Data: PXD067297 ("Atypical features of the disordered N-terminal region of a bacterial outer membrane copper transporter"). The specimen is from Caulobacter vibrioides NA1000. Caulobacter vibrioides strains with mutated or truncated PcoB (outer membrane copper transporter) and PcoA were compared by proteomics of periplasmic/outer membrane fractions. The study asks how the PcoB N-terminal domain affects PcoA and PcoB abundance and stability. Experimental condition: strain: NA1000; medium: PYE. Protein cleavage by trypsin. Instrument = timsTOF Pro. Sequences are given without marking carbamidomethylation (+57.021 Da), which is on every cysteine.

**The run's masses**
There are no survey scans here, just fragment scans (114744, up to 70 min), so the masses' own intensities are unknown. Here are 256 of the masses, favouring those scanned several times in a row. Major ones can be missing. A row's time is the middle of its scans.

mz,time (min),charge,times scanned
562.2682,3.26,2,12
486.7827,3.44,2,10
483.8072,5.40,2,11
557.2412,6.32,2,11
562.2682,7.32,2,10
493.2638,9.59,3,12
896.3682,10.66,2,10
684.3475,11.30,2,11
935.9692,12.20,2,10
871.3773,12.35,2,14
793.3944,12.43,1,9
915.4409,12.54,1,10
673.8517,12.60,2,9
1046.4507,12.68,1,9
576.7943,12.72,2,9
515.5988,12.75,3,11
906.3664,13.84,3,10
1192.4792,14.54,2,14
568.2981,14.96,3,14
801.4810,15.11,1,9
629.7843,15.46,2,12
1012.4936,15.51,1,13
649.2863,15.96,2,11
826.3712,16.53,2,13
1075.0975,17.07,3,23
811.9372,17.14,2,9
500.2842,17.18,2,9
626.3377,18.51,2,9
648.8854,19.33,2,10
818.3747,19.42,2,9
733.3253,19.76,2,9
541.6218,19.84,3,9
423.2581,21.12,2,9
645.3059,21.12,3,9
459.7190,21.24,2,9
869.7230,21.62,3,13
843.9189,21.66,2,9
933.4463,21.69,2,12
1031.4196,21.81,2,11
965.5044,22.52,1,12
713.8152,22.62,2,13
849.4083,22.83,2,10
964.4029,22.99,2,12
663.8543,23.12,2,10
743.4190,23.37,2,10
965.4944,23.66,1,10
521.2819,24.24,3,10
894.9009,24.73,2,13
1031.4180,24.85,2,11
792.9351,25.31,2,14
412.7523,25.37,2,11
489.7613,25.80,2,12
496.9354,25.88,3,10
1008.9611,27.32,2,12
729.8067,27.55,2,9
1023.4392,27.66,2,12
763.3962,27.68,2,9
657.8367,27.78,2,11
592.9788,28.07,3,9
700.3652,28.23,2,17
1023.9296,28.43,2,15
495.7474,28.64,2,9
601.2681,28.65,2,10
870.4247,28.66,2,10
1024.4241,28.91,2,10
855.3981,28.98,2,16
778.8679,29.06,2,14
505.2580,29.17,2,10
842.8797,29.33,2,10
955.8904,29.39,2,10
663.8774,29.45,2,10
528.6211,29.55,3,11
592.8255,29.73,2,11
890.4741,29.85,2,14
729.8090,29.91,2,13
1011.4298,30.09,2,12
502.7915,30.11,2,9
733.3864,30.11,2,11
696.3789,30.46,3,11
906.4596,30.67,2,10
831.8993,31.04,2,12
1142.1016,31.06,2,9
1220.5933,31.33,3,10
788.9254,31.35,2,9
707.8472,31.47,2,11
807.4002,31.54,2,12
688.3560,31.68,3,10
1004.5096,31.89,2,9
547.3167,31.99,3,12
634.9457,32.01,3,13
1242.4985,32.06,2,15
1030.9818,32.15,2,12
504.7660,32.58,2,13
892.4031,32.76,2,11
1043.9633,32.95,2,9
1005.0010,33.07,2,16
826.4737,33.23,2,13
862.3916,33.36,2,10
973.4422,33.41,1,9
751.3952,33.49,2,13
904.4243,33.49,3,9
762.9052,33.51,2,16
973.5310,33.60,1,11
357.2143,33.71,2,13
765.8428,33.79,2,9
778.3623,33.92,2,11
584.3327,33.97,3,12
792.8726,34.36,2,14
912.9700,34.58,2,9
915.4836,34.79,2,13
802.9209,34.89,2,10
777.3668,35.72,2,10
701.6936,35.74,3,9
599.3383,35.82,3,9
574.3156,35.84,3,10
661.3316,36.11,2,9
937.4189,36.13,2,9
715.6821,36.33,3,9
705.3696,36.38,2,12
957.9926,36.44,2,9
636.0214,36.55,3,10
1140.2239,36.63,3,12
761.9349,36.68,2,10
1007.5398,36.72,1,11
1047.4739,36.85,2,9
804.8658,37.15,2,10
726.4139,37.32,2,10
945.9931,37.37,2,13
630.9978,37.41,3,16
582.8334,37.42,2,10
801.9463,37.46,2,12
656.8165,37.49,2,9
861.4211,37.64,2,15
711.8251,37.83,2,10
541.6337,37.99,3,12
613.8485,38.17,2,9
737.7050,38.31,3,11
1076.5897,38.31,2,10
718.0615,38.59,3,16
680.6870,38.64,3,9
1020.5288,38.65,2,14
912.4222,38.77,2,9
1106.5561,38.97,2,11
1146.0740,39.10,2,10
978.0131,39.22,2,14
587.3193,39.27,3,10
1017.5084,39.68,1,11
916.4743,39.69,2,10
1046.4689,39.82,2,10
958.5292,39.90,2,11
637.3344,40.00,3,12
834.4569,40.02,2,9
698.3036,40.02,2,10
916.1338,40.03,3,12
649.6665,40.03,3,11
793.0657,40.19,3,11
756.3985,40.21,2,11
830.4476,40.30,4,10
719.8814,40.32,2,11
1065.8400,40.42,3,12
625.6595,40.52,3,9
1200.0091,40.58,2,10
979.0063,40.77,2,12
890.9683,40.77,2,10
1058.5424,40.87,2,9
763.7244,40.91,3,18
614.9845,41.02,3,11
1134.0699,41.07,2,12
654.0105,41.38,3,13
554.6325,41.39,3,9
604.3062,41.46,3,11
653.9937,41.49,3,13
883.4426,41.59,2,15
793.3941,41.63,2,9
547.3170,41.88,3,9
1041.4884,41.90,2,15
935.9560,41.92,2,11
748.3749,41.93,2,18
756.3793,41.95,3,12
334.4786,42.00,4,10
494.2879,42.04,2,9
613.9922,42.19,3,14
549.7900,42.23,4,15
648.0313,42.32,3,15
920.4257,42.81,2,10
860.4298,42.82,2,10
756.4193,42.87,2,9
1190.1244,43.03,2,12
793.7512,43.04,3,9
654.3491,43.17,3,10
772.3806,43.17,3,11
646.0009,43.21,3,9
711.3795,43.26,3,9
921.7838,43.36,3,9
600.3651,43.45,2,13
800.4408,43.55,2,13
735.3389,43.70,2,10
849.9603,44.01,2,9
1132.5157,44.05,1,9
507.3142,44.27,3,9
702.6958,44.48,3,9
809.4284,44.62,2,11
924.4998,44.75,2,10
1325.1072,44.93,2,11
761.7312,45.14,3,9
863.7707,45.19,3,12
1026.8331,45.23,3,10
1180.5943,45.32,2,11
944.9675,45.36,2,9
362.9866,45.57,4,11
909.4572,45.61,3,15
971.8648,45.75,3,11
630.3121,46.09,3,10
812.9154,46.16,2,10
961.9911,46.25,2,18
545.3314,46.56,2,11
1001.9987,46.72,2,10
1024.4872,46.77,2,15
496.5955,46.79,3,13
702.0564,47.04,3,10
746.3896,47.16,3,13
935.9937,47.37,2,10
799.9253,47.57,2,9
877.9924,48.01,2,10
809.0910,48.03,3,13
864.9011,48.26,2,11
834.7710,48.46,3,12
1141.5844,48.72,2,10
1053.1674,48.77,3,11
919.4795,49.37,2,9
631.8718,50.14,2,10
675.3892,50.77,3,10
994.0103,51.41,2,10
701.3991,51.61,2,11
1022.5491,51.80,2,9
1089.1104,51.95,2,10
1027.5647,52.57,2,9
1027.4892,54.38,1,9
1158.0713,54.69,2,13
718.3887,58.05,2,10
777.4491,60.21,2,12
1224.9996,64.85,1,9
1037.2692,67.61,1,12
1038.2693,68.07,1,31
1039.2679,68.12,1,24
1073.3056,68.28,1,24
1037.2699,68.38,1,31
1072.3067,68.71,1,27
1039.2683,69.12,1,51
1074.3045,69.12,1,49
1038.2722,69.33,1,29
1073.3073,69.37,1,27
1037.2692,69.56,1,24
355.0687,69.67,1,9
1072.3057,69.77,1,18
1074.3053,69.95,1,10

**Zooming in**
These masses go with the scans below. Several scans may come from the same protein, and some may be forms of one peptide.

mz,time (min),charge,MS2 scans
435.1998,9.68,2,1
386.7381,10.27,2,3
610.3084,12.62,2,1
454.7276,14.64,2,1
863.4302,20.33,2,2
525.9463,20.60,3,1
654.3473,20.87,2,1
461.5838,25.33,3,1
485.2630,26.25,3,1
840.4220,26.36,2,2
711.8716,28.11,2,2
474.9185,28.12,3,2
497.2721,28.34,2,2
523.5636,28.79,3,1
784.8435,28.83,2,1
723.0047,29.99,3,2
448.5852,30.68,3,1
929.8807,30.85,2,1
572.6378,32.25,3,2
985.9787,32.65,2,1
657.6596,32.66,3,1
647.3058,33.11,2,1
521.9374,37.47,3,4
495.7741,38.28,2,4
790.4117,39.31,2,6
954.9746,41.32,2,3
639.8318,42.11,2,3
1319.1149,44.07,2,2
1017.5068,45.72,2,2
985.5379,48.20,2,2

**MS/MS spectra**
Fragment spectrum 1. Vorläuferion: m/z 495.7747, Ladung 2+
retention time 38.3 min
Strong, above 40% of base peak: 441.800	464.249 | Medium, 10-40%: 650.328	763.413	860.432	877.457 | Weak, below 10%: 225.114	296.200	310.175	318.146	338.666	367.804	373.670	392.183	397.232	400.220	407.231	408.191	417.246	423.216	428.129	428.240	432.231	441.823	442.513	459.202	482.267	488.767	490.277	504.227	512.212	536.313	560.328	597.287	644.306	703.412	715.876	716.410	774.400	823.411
Fragment annotation: 310.175 is y2, 318.146 is internal GPY, 407.231 is y3, 464.249 is y4, 504.227 is internal WGPY, 650.328 is y5, 763.413 is y6, 860.432 is y7-NH3, 877.457 is y7
Top hit: LNIWGPYK (near certain, 99%)
Protein: TonB-dependent outer membrane receptor (CCNA_01149, A0A0H3C8R7)

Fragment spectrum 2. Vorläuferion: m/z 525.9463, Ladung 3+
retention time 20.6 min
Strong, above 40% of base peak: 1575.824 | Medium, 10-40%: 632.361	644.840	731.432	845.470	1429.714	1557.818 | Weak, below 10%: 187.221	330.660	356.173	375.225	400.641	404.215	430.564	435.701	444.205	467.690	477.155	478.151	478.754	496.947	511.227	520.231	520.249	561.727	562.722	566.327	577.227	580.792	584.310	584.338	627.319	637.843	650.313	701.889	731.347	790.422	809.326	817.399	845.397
Fragment annotation: 375.225 is y3, 444.205 is internal KDAE, 478.754 is y9-H2O(2+), 580.792 is y11(2+), 632.361 is y5, 644.840 is y12(2+), 731.432 is y6, 817.399 is a9, 845.397 is b9, 845.470 is y8, 1429.714 is b14, 1575.824 is precursor
Top hit: SSLKDAEGGVEKLDK (near certain, 99%)
Protein: TraB superfamily protein (CCNA_02312, A0A0H3CA42)

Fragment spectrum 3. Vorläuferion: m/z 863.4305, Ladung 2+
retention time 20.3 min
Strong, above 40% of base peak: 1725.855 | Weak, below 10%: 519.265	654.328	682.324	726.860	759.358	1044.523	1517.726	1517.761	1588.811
Fragment annotation: no ion series assigned
Top hit: no reliable match

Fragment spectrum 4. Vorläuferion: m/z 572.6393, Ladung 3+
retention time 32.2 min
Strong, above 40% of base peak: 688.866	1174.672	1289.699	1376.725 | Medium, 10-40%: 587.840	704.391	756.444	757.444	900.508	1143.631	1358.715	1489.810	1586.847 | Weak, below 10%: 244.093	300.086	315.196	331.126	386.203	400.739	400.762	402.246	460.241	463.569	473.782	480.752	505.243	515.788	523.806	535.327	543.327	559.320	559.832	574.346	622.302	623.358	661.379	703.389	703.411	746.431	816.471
Fragment annotation: 244.093 is internal DGA, 331.126 is internal SDGA, 523.806 is y9(2+), 543.327 is y5, 559.320 is y10(2+), 587.840 is y11(2+), 688.866 is y13(2+), 1174.672 is y11, 1289.699 is y12, 1358.715 is y13-H2O, 1376.725 is y13, 1489.810 is y14, 1586.847 is y15
Top hit: EPISDGATFVRPASLR (near certain, 99%)
Protein: TonB-dependent outer membrane receptor (CCNA_01149, A0A0H3C8R7)

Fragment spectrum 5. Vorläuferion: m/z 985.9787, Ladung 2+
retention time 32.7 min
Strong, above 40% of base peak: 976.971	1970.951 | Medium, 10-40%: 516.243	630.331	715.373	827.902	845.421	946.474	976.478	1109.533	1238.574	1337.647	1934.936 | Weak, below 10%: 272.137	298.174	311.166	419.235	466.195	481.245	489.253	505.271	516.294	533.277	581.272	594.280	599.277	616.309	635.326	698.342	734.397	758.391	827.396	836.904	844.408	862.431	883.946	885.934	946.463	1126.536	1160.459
Fragment annotation: 272.137 is y2-NH3, 516.243 is b5-NH3, 516.294 is y4, 533.277 is b5, 616.309 is b6-H2O, 630.331 is y5, 715.373 is b7-H2O, 758.391 is y6, 827.396 is y14(2+), 845.421 is y7, 862.431 is b8, 883.946 is y15(2+), 946.474 is y8, 976.971 is precursor-H2O(2+), 1109.533 is y9, 1126.536 is b10, 1238.574 is y10, 1337.647 is y11, 1970.951 is precursor
Top hit: GFINTTVEYTSQNQVNR (near certain, 99%)
Protein: TonB-dependent outer membrane receptor (CCNA_01149, A0A0H3C8R7)

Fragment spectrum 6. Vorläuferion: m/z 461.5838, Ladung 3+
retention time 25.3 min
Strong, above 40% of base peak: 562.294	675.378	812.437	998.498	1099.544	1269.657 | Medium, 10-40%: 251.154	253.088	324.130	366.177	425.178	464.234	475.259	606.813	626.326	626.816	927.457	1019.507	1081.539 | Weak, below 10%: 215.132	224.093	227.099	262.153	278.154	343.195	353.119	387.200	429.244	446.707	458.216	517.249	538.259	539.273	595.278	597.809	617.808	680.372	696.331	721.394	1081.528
Fragment annotation: 324.130 is internal ADH, 343.195 is internal GITA, 366.177 is internal DHL, 387.200 is y4-NH3, 425.178 is internal TADH, 464.234 is y9(2+), 475.259 is y5, 562.294 is y6, 597.809 is y12-H2O(2+), 606.813 is y12(2+), 626.326 is y13-H2O(2+), 626.816 is y13-NH3(2+), 675.378 is y7, 812.437 is y8, 927.457 is y9, 998.498 is y10, 1081.539 is y11-H2O, 1099.544 is y11, 1269.657 is y13
Top hit: LGITADHLSATAGR (near certain, 99%)
Protein: UPF0301 protein CCNA_03506 (CCNA_03506, B8H5C6)

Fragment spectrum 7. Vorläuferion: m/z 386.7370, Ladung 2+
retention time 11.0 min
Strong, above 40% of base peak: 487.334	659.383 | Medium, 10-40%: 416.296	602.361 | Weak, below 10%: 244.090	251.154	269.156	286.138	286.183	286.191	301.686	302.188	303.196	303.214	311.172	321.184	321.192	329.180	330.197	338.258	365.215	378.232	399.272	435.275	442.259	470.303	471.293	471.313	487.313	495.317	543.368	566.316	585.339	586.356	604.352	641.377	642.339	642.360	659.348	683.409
Fragment annotation: 244.090 is internal GDA, 286.138 is b3, 286.191 is y2-NH3, 301.686 is y5(2+), 303.214 is y2, 321.192 is y6-H2O(2+), 330.197 is y6(2+), 399.272 is y3-NH3, 416.296 is y3, 470.303 is y4-NH3, 487.334 is y4, 585.339 is y5-NH3, 602.361 is y5, 641.377 is y6-H2O, 642.360 is y6-NH3, 659.383 is y6
Top hit: IGDAIKR (near certain, 99%)
Protein: CsbD family protein (CA606_10815, A0A2S1B7J8)

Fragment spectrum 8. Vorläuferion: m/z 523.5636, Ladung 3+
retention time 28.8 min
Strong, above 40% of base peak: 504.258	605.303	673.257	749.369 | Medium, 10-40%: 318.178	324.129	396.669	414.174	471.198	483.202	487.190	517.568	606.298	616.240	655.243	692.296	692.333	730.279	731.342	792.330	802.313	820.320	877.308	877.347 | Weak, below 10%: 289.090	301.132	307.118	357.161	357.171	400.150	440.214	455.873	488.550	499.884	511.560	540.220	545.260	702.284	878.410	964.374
Fragment annotation: 301.132 is internal WN, 318.178 is y3, 324.129 is b3, 414.174 is internal EHF, 471.198 is b4, 487.190 is internal HFSD, 504.258 is y4, 517.568 is precursor-H2O(3+), 540.220 is b5-H2O, 605.303 is y5, 655.243 is b6-H2O, 673.257 is b6, 692.333 is y6, 731.342 is y7-H2O, 749.369 is y7, 792.330 is a7, 802.313 is b7-H2O, 820.320 is b7, 877.347 is b8, 878.410 is y8-H2O, 964.374 is b9
Top hit: GEHFSDFGSTWNGK (near certain, 99%)
Protein: TonB-dependent outer membrane receptor (CCNA_01149, A0A0H3C8R7)

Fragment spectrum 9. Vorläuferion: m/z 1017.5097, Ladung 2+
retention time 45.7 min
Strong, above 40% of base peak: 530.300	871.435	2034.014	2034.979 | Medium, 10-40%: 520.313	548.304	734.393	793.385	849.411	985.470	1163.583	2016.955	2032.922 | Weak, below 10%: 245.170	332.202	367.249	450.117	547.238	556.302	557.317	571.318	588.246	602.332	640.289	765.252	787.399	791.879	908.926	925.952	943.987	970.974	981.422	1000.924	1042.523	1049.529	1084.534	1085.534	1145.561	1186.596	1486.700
Fragment annotation: 520.313 is a5, 530.300 is b5-H2O, 548.304 is b5, 556.302 is y6, 734.393 is b6, 791.879 is y15-NH3(2+), 849.411 is b7, 871.435 is y9, 985.470 is y10, 1049.529 is b9, 1084.534 is y11, 1085.534 is y11+i, 1145.561 is b10-H2O, 1163.583 is b10, 1486.700 is y14
Top hit: IAYSIWDTVNPSMGPASPK (very likely, 90%)
Protein: TonB-dependent outer membrane receptor (CCNA_01149, A0A0H3C8R7)

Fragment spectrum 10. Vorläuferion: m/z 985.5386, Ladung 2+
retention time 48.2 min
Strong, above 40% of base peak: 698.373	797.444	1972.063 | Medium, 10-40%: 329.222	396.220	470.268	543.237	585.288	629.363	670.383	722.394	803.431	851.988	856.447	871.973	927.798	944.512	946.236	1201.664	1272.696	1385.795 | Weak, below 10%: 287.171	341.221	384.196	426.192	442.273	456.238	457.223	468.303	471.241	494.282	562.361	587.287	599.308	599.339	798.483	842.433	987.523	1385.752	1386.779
Fragment annotation: 585.288 is b6, 629.363 is y6, 698.373 is b7, 797.444 is y8, 856.447 is b9, 944.512 is y9, 1201.664 is y12, 1272.696 is y13, 1385.795 is y14
Top hit: VEN(deam)GAIIASGLFPATNPVAK (likely, 80%)
Protein: TonB-dependent outer membrane receptor (CCNA_01149, A0A0H3C8R7), if the peptide is right

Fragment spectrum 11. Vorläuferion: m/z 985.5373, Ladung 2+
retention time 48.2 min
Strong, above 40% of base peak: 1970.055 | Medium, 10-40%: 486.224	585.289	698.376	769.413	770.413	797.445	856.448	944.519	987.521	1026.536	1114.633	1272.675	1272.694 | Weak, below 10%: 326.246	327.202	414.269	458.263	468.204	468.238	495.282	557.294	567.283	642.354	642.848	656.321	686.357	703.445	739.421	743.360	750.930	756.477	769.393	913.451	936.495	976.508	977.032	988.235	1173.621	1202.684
Fragment annotation: 414.269 is y4, 557.294 is a6, 567.283 is b6-H2O, 585.289 is b6, 698.376 is b7, 769.413 is b8, 797.445 is y8, 856.448 is b9, 913.451 is b10, 944.519 is y9, 977.032 is precursor-NH3(2+), 1026.536 is b11, 1114.633 is y11, 1173.621 is b12, 1272.694 is y13, 1970.055 is precursor
Top hit: VEN(deam)GAIIASGLFPATNPVAK (likely, 80%)
Protein: TonB-dependent outer membrane receptor (CCNA_01149, A0A0H3C8R7), if the peptide is right

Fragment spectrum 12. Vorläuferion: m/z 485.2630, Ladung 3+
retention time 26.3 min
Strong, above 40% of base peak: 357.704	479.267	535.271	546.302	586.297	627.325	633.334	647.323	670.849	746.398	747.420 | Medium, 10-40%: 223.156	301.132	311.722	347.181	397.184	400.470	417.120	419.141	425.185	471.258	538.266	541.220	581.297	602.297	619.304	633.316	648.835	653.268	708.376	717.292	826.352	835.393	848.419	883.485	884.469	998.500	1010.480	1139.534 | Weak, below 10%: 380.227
Compared with scan 6, the neutral mass is about 71.04 Da heavier. Shifted by that mass: that scan's y5 to 546.302 (y6 here), y6 to 633.334 (y7 here), y8 to 883.485 (y9 here), y9 to 998.500 (y10 here).
Fragment annotation: 479.267 is precursor-H2O(3+), 535.271 is y11(2+), 546.302 is y6, 633.334 is y7, 670.849 is y14(2+), 708.376 is b7, 883.485 is y9, 998.500 is y10
Top hit: LGITADHLSATAGRA (near certain, 99%)
Protein: UPF0301 protein CCNA_03506 (CCNA_03506, B8H5C6)

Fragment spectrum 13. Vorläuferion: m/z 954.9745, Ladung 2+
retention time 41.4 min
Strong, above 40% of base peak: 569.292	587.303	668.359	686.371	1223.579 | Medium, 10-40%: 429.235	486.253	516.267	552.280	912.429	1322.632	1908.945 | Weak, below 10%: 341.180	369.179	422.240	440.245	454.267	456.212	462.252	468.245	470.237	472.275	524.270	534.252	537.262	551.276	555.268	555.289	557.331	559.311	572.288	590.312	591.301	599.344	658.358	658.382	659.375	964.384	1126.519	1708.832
Fragment annotation: 429.235 is b4, 462.252 is y4, 516.267 is b5, 559.311 is a6, 569.292 is b6-H2O, 587.303 is b6, 591.301 is y5, 668.359 is b7-H2O, 686.371 is b7, 912.429 is y8, 1126.519 is y10, 1223.579 is y11, 1322.632 is y12, 1708.832 is y16, 1908.945 is precursor
Top hit: TVLDSAVPVDSFSESDIK (near certain, 99%)
Protein: TonB-dependent outer membrane receptor (CCNA_01149, A0A0H3C8R7)

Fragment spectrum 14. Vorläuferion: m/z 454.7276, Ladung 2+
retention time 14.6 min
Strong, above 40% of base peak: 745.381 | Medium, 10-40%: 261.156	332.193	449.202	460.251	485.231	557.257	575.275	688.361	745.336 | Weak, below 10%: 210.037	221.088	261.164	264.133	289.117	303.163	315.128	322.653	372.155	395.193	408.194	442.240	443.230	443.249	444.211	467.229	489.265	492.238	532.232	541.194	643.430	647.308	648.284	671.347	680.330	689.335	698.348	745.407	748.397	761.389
Fragment annotation: 221.088 is b2, 261.156 is y2, 315.128 is internal DQA, 332.193 is y3, 442.240 is y4-H2O, 443.230 is y4-NH3, 449.202 is b4, 460.251 is y4, 575.275 is y5, 688.361 is y6, 745.381 is y7
Top hit: YGLDQANK (near certain, 99%)
Protein: TraB superfamily protein (CCNA_02312, A0A0H3CA42)

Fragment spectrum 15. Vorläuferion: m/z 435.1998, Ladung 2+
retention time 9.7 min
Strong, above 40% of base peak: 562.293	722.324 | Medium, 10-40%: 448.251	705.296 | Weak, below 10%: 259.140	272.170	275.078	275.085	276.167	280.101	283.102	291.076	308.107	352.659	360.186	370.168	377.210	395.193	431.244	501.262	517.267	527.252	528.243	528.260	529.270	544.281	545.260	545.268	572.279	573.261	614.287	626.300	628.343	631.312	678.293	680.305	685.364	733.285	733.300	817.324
Fragment annotation: 259.140 is y2-NH3, 275.078 is internal CN, 276.167 is y2, 308.107 is b2, 352.659 is y6-H2O(2+), 360.186 is y3-NH3, 377.210 is y3, 448.251 is y4, 544.281 is y5-H2O, 545.268 is y5-NH3, 562.293 is y5, 705.296 is y6-NH3, 722.324 is y6
Top hit: FCNATTR (near certain, 99%)
Protein: TonB-dependent outer membrane receptor (CCNA_01149, A0A0H3C8R7)

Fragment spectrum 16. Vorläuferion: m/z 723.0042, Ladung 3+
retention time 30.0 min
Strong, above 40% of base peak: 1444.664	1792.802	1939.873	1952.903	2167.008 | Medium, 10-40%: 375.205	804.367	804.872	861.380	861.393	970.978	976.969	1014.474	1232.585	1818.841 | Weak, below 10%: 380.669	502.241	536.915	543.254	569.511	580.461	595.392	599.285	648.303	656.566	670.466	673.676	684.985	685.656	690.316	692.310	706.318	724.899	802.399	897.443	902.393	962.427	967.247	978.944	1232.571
Fragment annotation: 375.205 is b3, 502.241 is y10-NH3(2+), 543.254 is b5-NH3, 706.318 is b6-NH3, 804.367 is y15(2+), 804.872 is y15(2+)+i, 861.393 is y16(2+), 1014.474 is b9-H2O, 1232.585 is y12, 1444.664 is y14, 1792.802 is y17, 1939.873 is y18, 2167.008 is precursor
Top hit: NLFANYPDPDKTGESATNGR (very likely, 90%)
Protein: TonB-dependent outer membrane receptor (CCNA_01149, A0A0H3C8R7)

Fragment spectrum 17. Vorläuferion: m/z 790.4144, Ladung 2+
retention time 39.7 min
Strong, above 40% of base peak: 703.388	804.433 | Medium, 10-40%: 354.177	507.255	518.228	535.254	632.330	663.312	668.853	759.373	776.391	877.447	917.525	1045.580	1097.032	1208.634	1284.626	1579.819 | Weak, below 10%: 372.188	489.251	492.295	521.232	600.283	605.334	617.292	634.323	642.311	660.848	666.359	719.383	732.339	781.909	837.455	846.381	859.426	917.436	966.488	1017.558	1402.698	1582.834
Fragment annotation: 354.177 is b4-H2O, 372.188 is b4, 492.295 is y4, 507.255 is a5, 518.228 is b5-NH3, 521.232 is internal TQYQ, 535.254 is b5, 663.312 is b6, 668.853 is y11(2+), 703.388 is y6, 719.383 is y12(2+), 759.373 is b7-NH3, 776.391 is b7, 781.909 is precursor-NH3(2+), 804.433 is y7, 859.426 is b8-H2O, 877.447 is b8, 917.525 is y8, 1045.580 is y9, 1208.634 is y10, 1579.819 is precursor
Top hit: AATQYQLTPNFGLR (near certain, 99%)
Protein: TonB-dependent outer membrane receptor (CCNA_01149, A0A0H3C8R7)

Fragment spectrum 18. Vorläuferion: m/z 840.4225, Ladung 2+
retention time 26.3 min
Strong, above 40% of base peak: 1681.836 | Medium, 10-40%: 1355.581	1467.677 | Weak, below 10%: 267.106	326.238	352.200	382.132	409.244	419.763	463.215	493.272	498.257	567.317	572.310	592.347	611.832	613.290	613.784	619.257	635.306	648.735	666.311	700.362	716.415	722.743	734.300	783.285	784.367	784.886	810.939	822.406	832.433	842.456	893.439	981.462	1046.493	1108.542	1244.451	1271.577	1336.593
Fragment annotation: 326.238 is b3, 409.244 is y3, 572.310 is y4, 592.347 is b5, 613.290 is y11(2+), 700.362 is y6, 822.406 is b7, 893.439 is b8, 1108.542 is b11, 1271.577 is b12, 1336.593 is y12-H2O, 1467.677 is y13
Top hit: LVIEHDDASGAYVYK (very likely, 90%)
Protein: FlaG superfamily protein (CCNA_01529, A0A0H3C860)

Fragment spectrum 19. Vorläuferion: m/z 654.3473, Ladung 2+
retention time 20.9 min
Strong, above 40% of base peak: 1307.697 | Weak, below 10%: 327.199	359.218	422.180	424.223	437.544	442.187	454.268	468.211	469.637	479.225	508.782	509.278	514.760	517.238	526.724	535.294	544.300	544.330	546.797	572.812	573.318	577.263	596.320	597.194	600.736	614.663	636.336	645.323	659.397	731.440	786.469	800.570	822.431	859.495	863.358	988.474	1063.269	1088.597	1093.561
Fragment annotation: 535.294 is y10-H2O(2+), 544.300 is y10(2+), 572.812 is y11(2+), 573.318 is y11(2+)+i, 577.263 is b5, 731.440 is y7, 859.495 is y8
Top hit: YGLDQANKLSAK (very likely, 90%)
Protein: TraB superfamily protein (CCNA_02312, A0A0H3CA42)

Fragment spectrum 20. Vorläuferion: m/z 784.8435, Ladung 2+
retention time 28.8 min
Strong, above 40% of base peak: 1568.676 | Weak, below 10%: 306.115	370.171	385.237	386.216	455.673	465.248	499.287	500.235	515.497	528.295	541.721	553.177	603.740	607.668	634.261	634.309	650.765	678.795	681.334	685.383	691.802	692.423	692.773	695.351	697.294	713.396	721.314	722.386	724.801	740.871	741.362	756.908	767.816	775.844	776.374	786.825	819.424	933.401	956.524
Fragment annotation: 306.115 is b3-H2O, 691.802 is y12(2+), 775.844 is precursor-H2O(2+), 1568.676 is precursor
Top hit: GEHFSDFGSTWNGK (toss-up, 60%)
Protein: TonB-dependent outer membrane receptor (CCNA_01149, A0A0H3C8R7), if the peptide is right

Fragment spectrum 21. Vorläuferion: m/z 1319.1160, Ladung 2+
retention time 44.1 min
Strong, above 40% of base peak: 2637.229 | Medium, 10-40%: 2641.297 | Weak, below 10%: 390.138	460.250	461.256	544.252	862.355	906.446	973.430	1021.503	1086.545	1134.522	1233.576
Fragment annotation: 460.250 is y4, 973.430 is b11, 1021.503 is y9, 1086.545 is b12, 2637.229 is precursor
Top hit: TADAAGCGGVILVGDCVDPYSVEGVR (toss-up, 60%)
Protein: 23S rRNA methyltransferase (CCNA_01245, A0A0H3C6W2), if the peptide is right

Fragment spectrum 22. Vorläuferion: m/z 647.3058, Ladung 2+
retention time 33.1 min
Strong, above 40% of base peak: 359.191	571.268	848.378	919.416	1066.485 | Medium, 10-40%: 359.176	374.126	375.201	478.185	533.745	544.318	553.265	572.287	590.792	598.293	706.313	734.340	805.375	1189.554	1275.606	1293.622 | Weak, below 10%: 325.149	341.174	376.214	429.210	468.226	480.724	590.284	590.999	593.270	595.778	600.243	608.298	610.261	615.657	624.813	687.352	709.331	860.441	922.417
Against scan 16, the neutral mass is about 873.39 Da lighter. Shared peaks include scan 16's b3. Shifted by that mass: that scan's y12 to 359.191 (y3 here), y14 to 571.268 (y5 here), y17 to 919.416 (y8 here), y18 to 1066.485 (y9 here).
Fragment annotation: 359.191 is y3, 375.201 is b3, 429.210 is b4-NH3, 533.745 is y9(2+), 553.265 is y5-H2O, 571.268 is y5, 590.284 is y10(2+), 706.313 is b6-NH3, 734.340 is y6, 848.378 is y7, 919.416 is y8, 1066.485 is y9
Top hit: NLFANYPDPDK (near certain, 99%)
Protein: TonB-dependent outer membrane receptor (CCNA_01149, A0A0H3C8R7)

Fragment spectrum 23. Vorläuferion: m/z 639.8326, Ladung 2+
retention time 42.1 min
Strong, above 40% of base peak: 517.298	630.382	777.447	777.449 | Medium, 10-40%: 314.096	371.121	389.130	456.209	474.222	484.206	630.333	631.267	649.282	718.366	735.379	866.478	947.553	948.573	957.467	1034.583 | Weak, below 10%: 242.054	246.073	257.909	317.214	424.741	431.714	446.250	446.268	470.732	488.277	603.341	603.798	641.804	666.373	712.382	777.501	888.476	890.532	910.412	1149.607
Fragment annotation: 314.096 is b3-H2O, 317.214 is y3, 371.121 is b4-H2O, 389.130 is b4, 484.206 is b5-H2O, 517.298 is y5, 630.382 is y6, 631.267 is b6-H2O, 649.282 is b6, 777.449 is y7, 890.532 is y8, 947.553 is y9, 1034.583 is y10, 1149.607 is y11
Top hit: EDSGLFLAEGLK (near certain, 99%)
Protein: 23S rRNA methyltransferase (CCNA_01245, A0A0H3C6W2)

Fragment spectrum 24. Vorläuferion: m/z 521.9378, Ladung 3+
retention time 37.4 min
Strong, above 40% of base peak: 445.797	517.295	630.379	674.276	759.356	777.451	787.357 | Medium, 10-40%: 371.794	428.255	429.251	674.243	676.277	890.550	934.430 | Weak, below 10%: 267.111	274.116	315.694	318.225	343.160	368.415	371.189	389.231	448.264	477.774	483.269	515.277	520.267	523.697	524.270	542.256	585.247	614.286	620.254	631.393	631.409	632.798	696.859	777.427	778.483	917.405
Relative to scan 23, this peptide measures about 285.14 Da heavier. Recurring here: that scan's y5, y6, y7 and y8. Shifted by that mass: that scan's b4 to 674.276 (b6 here), b6 to 934.430 (b8 here).
Fragment annotation: 315.694 is y6(2+), 389.231 is y7(2+), 428.255 is y4-H2O, 517.295 is y5, 630.379 is y6, 674.276 is b6, 777.451 is y7, 787.357 is b7, 890.550 is y8, 917.405 is b8-NH3, 934.430 is b8
Top hit: EREDSGLFLAEGLK (very likely, 90%)
Protein: 23S rRNA methyltransferase (CCNA_01245, A0A0H3C6W2)

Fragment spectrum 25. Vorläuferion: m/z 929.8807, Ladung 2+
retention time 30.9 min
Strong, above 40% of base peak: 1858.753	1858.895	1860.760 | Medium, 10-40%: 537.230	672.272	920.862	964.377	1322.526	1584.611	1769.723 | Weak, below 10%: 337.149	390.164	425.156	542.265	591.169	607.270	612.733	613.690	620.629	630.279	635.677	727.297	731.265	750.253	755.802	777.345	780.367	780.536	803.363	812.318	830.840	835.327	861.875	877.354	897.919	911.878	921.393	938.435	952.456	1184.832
Fragment annotation: 390.164 is y4, 537.230 is y5, 672.272 is b6, 812.318 is b15-H2O(2+), 835.327 is b7, 877.354 is y9-H2O, 920.862 is precursor-H2O(2+), 964.377 is b8, 1322.526 is b12, 1584.611 is b14, 1769.723 is b16, 1858.753 is precursor
Top hit: MRDGPDYESGDVFDGQA (very likely, 90%)
Protein: FlaG superfamily protein (CCNA_01529, A0A0H3C860)

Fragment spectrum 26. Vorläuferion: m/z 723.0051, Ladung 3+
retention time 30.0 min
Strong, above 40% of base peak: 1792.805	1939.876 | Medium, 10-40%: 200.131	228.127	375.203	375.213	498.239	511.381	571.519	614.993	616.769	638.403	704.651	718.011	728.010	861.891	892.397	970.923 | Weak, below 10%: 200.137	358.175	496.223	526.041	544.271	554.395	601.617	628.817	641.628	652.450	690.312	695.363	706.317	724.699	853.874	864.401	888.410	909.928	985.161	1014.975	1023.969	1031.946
The same precursor as scan 16 and at about the same time. The peaks in common include that scan's b3, y17 and y18.
Fragment annotation: 200.137 is a2, 358.175 is b3-NH3, 375.203 is b3, 706.317 is b6-NH3, 888.410 is y17-NH3(2+), 892.397 is y9, 1792.805 is y17, 1939.876 is y18
Top hit: NLFANYPDPDKTGESATNGR (toss-up, 60%)
Protein: TonB-dependent outer membrane receptor (CCNA_01149, A0A0H3C8R7), if the peptide is right

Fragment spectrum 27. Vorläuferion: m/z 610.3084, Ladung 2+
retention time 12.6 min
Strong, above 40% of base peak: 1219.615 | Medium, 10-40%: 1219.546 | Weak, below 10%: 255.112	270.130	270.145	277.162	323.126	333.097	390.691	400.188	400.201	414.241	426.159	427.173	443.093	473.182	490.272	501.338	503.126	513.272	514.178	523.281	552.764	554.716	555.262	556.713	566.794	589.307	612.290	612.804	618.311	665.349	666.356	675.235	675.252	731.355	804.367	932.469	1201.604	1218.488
Fragment annotation: 270.145 is b3-H2O, 414.241 is y4-H2O, 513.272 is b5-H2O, 523.281 is y10(2+), 566.794 is y11(2+), 618.311 is y6, 731.355 is b7, 804.367 is y8, 932.469 is y9, 1219.615 is precursor
Top hit: SSLKDAEGGVEK (very likely, 90%)
Protein: TraB superfamily protein (CCNA_02312, A0A0H3CA42)

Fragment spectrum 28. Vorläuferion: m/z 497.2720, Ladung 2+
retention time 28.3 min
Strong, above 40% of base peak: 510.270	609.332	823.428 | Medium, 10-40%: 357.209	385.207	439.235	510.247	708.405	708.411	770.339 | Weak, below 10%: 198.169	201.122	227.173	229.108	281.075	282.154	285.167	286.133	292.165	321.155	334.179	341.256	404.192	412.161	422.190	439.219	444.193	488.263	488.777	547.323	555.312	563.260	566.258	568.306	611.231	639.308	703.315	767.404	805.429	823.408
Fragment annotation: 321.155 is y2-NH3, 357.209 is a4, 385.207 is b4, 439.235 is y3, 488.263 is precursor-H2O(2+), 510.270 is y4, 555.312 is b6, 609.332 is y5, 708.405 is y6, 805.429 is y7-H2O, 823.428 is y7
Top hit: GIDVVATYR (near certain, 99%)
Protein: TonB-dependent outer membrane receptor (CCNA_01149, A0A0H3C8R7)

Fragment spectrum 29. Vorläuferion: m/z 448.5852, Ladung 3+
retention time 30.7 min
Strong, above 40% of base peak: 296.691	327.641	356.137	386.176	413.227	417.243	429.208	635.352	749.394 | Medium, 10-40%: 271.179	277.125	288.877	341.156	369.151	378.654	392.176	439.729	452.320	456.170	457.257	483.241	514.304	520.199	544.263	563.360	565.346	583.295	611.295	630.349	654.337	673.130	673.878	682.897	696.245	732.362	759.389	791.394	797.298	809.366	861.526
Fragment annotation: 369.151 is b3-NH3, 386.176 is b3, 563.360 is y5, 583.295 is a5, 611.295 is b5, 861.526 is y8
Top hit: RDNPQAVVAVFK (very likely, 90%)
Protein: 23S rRNA methyltransferase (CCNA_01245, A0A0H3C6W2)

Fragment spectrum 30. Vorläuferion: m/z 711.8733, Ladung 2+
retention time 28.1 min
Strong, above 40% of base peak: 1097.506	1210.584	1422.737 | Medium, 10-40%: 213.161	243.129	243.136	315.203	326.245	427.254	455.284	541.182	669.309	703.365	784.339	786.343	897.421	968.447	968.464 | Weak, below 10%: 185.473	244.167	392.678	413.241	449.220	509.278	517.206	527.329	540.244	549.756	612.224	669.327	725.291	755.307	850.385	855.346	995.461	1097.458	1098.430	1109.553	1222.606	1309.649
Fragment annotation: 213.161 is b2, 243.136 is internal IE, 244.167 is y2, 315.203 is y3, 326.245 is b3, 392.678 is y7(2+), 413.241 is internal VIEA, 427.254 is internal IEAI, 449.220 is y8(2+), 455.284 is b4, 509.278 is y5, 540.244 is y10-H2O(2+), 669.309 is y6, 703.365 is precursor-NH3(2+), 784.339 is y7, 897.421 is y8, 968.464 is y9, 1097.506 is y10, 1210.584 is y11, 1309.649 is y12, 1422.737 is precursor
Top hit: IVIEAIDCGHAPK (near certain, 99%)
Protein: 23S rRNA methyltransferase (CCNA_01245, A0A0H3C6W2)

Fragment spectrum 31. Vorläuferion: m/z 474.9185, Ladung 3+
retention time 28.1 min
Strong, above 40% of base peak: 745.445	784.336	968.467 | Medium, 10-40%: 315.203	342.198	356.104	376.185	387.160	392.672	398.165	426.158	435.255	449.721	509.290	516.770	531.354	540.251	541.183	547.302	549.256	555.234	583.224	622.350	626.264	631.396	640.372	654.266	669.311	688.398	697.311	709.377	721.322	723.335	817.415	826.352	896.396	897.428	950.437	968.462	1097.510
The same neutral mass as scan 30, at another charge and at about the same time. The peaks in common include scan 30's y3, y5, y6, y7, y7(2+), y8, y9 and y10.
Fragment annotation: 315.203 is y3, 392.672 is y7(2+), 426.158 is internal CGHA, 509.290 is y5, 540.251 is y10-H2O(2+), 549.256 is y10(2+), 669.311 is y6, 784.336 is y7, 897.428 is y8, 950.437 is y9-H2O, 968.462 is y9, 1097.510 is y10
Top hit: IVIEAIDCGHAPK (near certain, 99%)
Protein: 23S rRNA methyltransferase (CCNA_01245, A0A0H3C6W2)

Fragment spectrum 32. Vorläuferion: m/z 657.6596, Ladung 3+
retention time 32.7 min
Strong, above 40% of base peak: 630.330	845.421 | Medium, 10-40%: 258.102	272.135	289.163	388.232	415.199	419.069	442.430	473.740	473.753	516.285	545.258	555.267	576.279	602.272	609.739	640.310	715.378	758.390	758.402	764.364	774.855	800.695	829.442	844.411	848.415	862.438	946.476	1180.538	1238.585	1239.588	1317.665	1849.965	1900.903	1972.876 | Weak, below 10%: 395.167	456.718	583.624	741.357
The same neutral mass as scan 5, at another charge and at about the same time. Recurring here: that scan's b8, y4, y5, y6, y7, y8 and y10.
Fragment annotation: 272.135 is y2-NH3, 289.163 is y2, 388.232 is y3, 415.199 is b4-NH3, 473.740 is y8(2+), 516.285 is y4, 555.267 is y9(2+), 630.330 is y5, 715.378 is b7-H2O, 741.357 is y6-NH3, 758.390 is y6, 844.411 is b8-H2O, 845.421 is y7, 862.438 is b8, 946.476 is y8, 1238.585 is y10
Top hit: GFINTTVEYTSQNQVNR (near certain, 99%)
Protein: TonB-dependent outer membrane receptor (CCNA_01149, A0A0H3C8R7)

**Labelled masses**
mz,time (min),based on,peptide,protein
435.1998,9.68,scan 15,FCNATTR,TonB-dependent outer membrane receptor (A0A0H3C8R7)
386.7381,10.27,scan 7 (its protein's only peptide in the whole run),IGDAIKR,CsbD family protein (A0A2S1B7J8) (rests on one peptide)
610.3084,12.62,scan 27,SSLKDAEGGVEK,TraB superfamily protein (A0A0H3CA42)
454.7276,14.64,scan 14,YGLDQANK,TraB superfamily protein (A0A0H3CA42)
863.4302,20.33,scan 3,no label,-
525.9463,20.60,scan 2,SSLKDAEGGVEKLDK,TraB superfamily protein (A0A0H3CA42)
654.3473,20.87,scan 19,YGLDQANKLSAK,TraB superfamily protein (A0A0H3CA42)
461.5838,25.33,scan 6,LGITADHLSATAGR,CCNA_03506
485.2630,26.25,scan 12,LGITADHLSATAGRA,CCNA_03506
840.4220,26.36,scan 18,LVIEHDDASGAYVYK,FlaG superfamily protein (A0A0H3C860)
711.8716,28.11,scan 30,IVIEAIDCGHAPK,23S rRNA methyltransferase (A0A0H3C6W2)
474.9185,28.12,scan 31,IVIEAIDCGHAPK,23S rRNA methyltransferase (A0A0H3C6W2)
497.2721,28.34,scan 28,GIDVVATYR,TonB-dependent outer membrane receptor (A0A0H3C8R7)
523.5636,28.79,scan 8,GEHFSDFGSTWNGK,TonB-dependent outer membrane receptor (A0A0H3C8R7)
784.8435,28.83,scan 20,GEHFSDFGSTWNGK (uncertain),"TonB-dependent outer membrane receptor (A0A0H3C8R7), if the peptide is right"
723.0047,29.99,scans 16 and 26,NLFANYPDPDKTGESATNGR,TonB-dependent outer membrane receptor (A0A0H3C8R7)
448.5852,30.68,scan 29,RDNPQAVVAVFK,23S rRNA methyltransferase (A0A0H3C6W2)
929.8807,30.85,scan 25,MRDGPDYESGDVFDGQA,FlaG superfamily protein (A0A0H3C860)
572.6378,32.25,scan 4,EPISDGATFVRPASLR,TonB-dependent outer membrane receptor (A0A0H3C8R7)
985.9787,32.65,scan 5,GFINTTVEYTSQNQVNR,TonB-dependent outer membrane receptor (A0A0H3C8R7)
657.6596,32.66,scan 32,GFINTTVEYTSQNQVNR,TonB-dependent outer membrane receptor (A0A0H3C8R7)
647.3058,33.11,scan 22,NLFANYPDPDK,TonB-dependent outer membrane receptor (A0A0H3C8R7)
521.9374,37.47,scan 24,EREDSGLFLAEGLK,23S rRNA methyltransferase (A0A0H3C6W2)
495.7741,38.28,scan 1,LNIWGPYK,TonB-dependent outer membrane receptor (A0A0H3C8R7)
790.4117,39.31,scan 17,AATQYQLTPNFGLR,TonB-dependent outer membrane receptor (A0A0H3C8R7)
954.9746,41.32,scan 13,TVLDSAVPVDSFSESDIK,TonB-dependent outer membrane receptor (A0A0H3C8R7)
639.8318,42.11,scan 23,EDSGLFLAEGLK,23S rRNA methyltransferase (A0A0H3C6W2)
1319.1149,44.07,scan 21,TADAAGCGGVILVGDCVDPYSVEGVR (uncertain),"23S rRNA methyltransferase (A0A0H3C6W2), if the peptide is right"
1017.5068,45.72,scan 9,IAYSIWDTVNPSMGPASPK,TonB-dependent outer membrane receptor (A0A0H3C8R7)
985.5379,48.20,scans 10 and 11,VEN(deam)GAIIASGLFPATNPVAK (uncertain),"TonB-dependent outer membrane receptor (A0A0H3C8R7), if the peptide is right"

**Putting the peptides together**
- Scans 1, 4, 5, 8, 9, 13, 15, 16, 17, 22, 28 and 32: 11 peptides of TonB-dependent outer membrane receptor (CCNA_01149, A0A0H3C8R7). These scans cover residues 61-78, 101-116, 223-239, 388-406, 473-479, 562-589, 717-725, 790-797 and 836-855 of its 878 residues. Scans 10, 11, 20 and 26 may belong here too.
- Scans 2, 14, 19 and 27: 4 peptides of TraB superfamily protein (CCNA_02312, A0A0H3CA42). These scans cover residues 94-105 and 198-212 of its 296 residues.
- Scans 6 and 12: 2 peptides of UPF0301 protein CCNA_03506 (CCNA_03506, B8H5C6). These scans cover residues 181-195 of its 195 residues.
- Scans 18 and 25: 2 peptides of FlaG superfamily protein (CCNA_01529, A0A0H3C860). These scans cover residues 71-85 and 106-122 of its 122 residues.
- Scans 23, 24, 29, 30 and 31: 4 peptides of 23S rRNA methyltransferase (CCNA_01245, A0A0H3C6W2). These scans cover residues 25-51 and 93-104 of its 263 residues. Scan 21 may belong here too.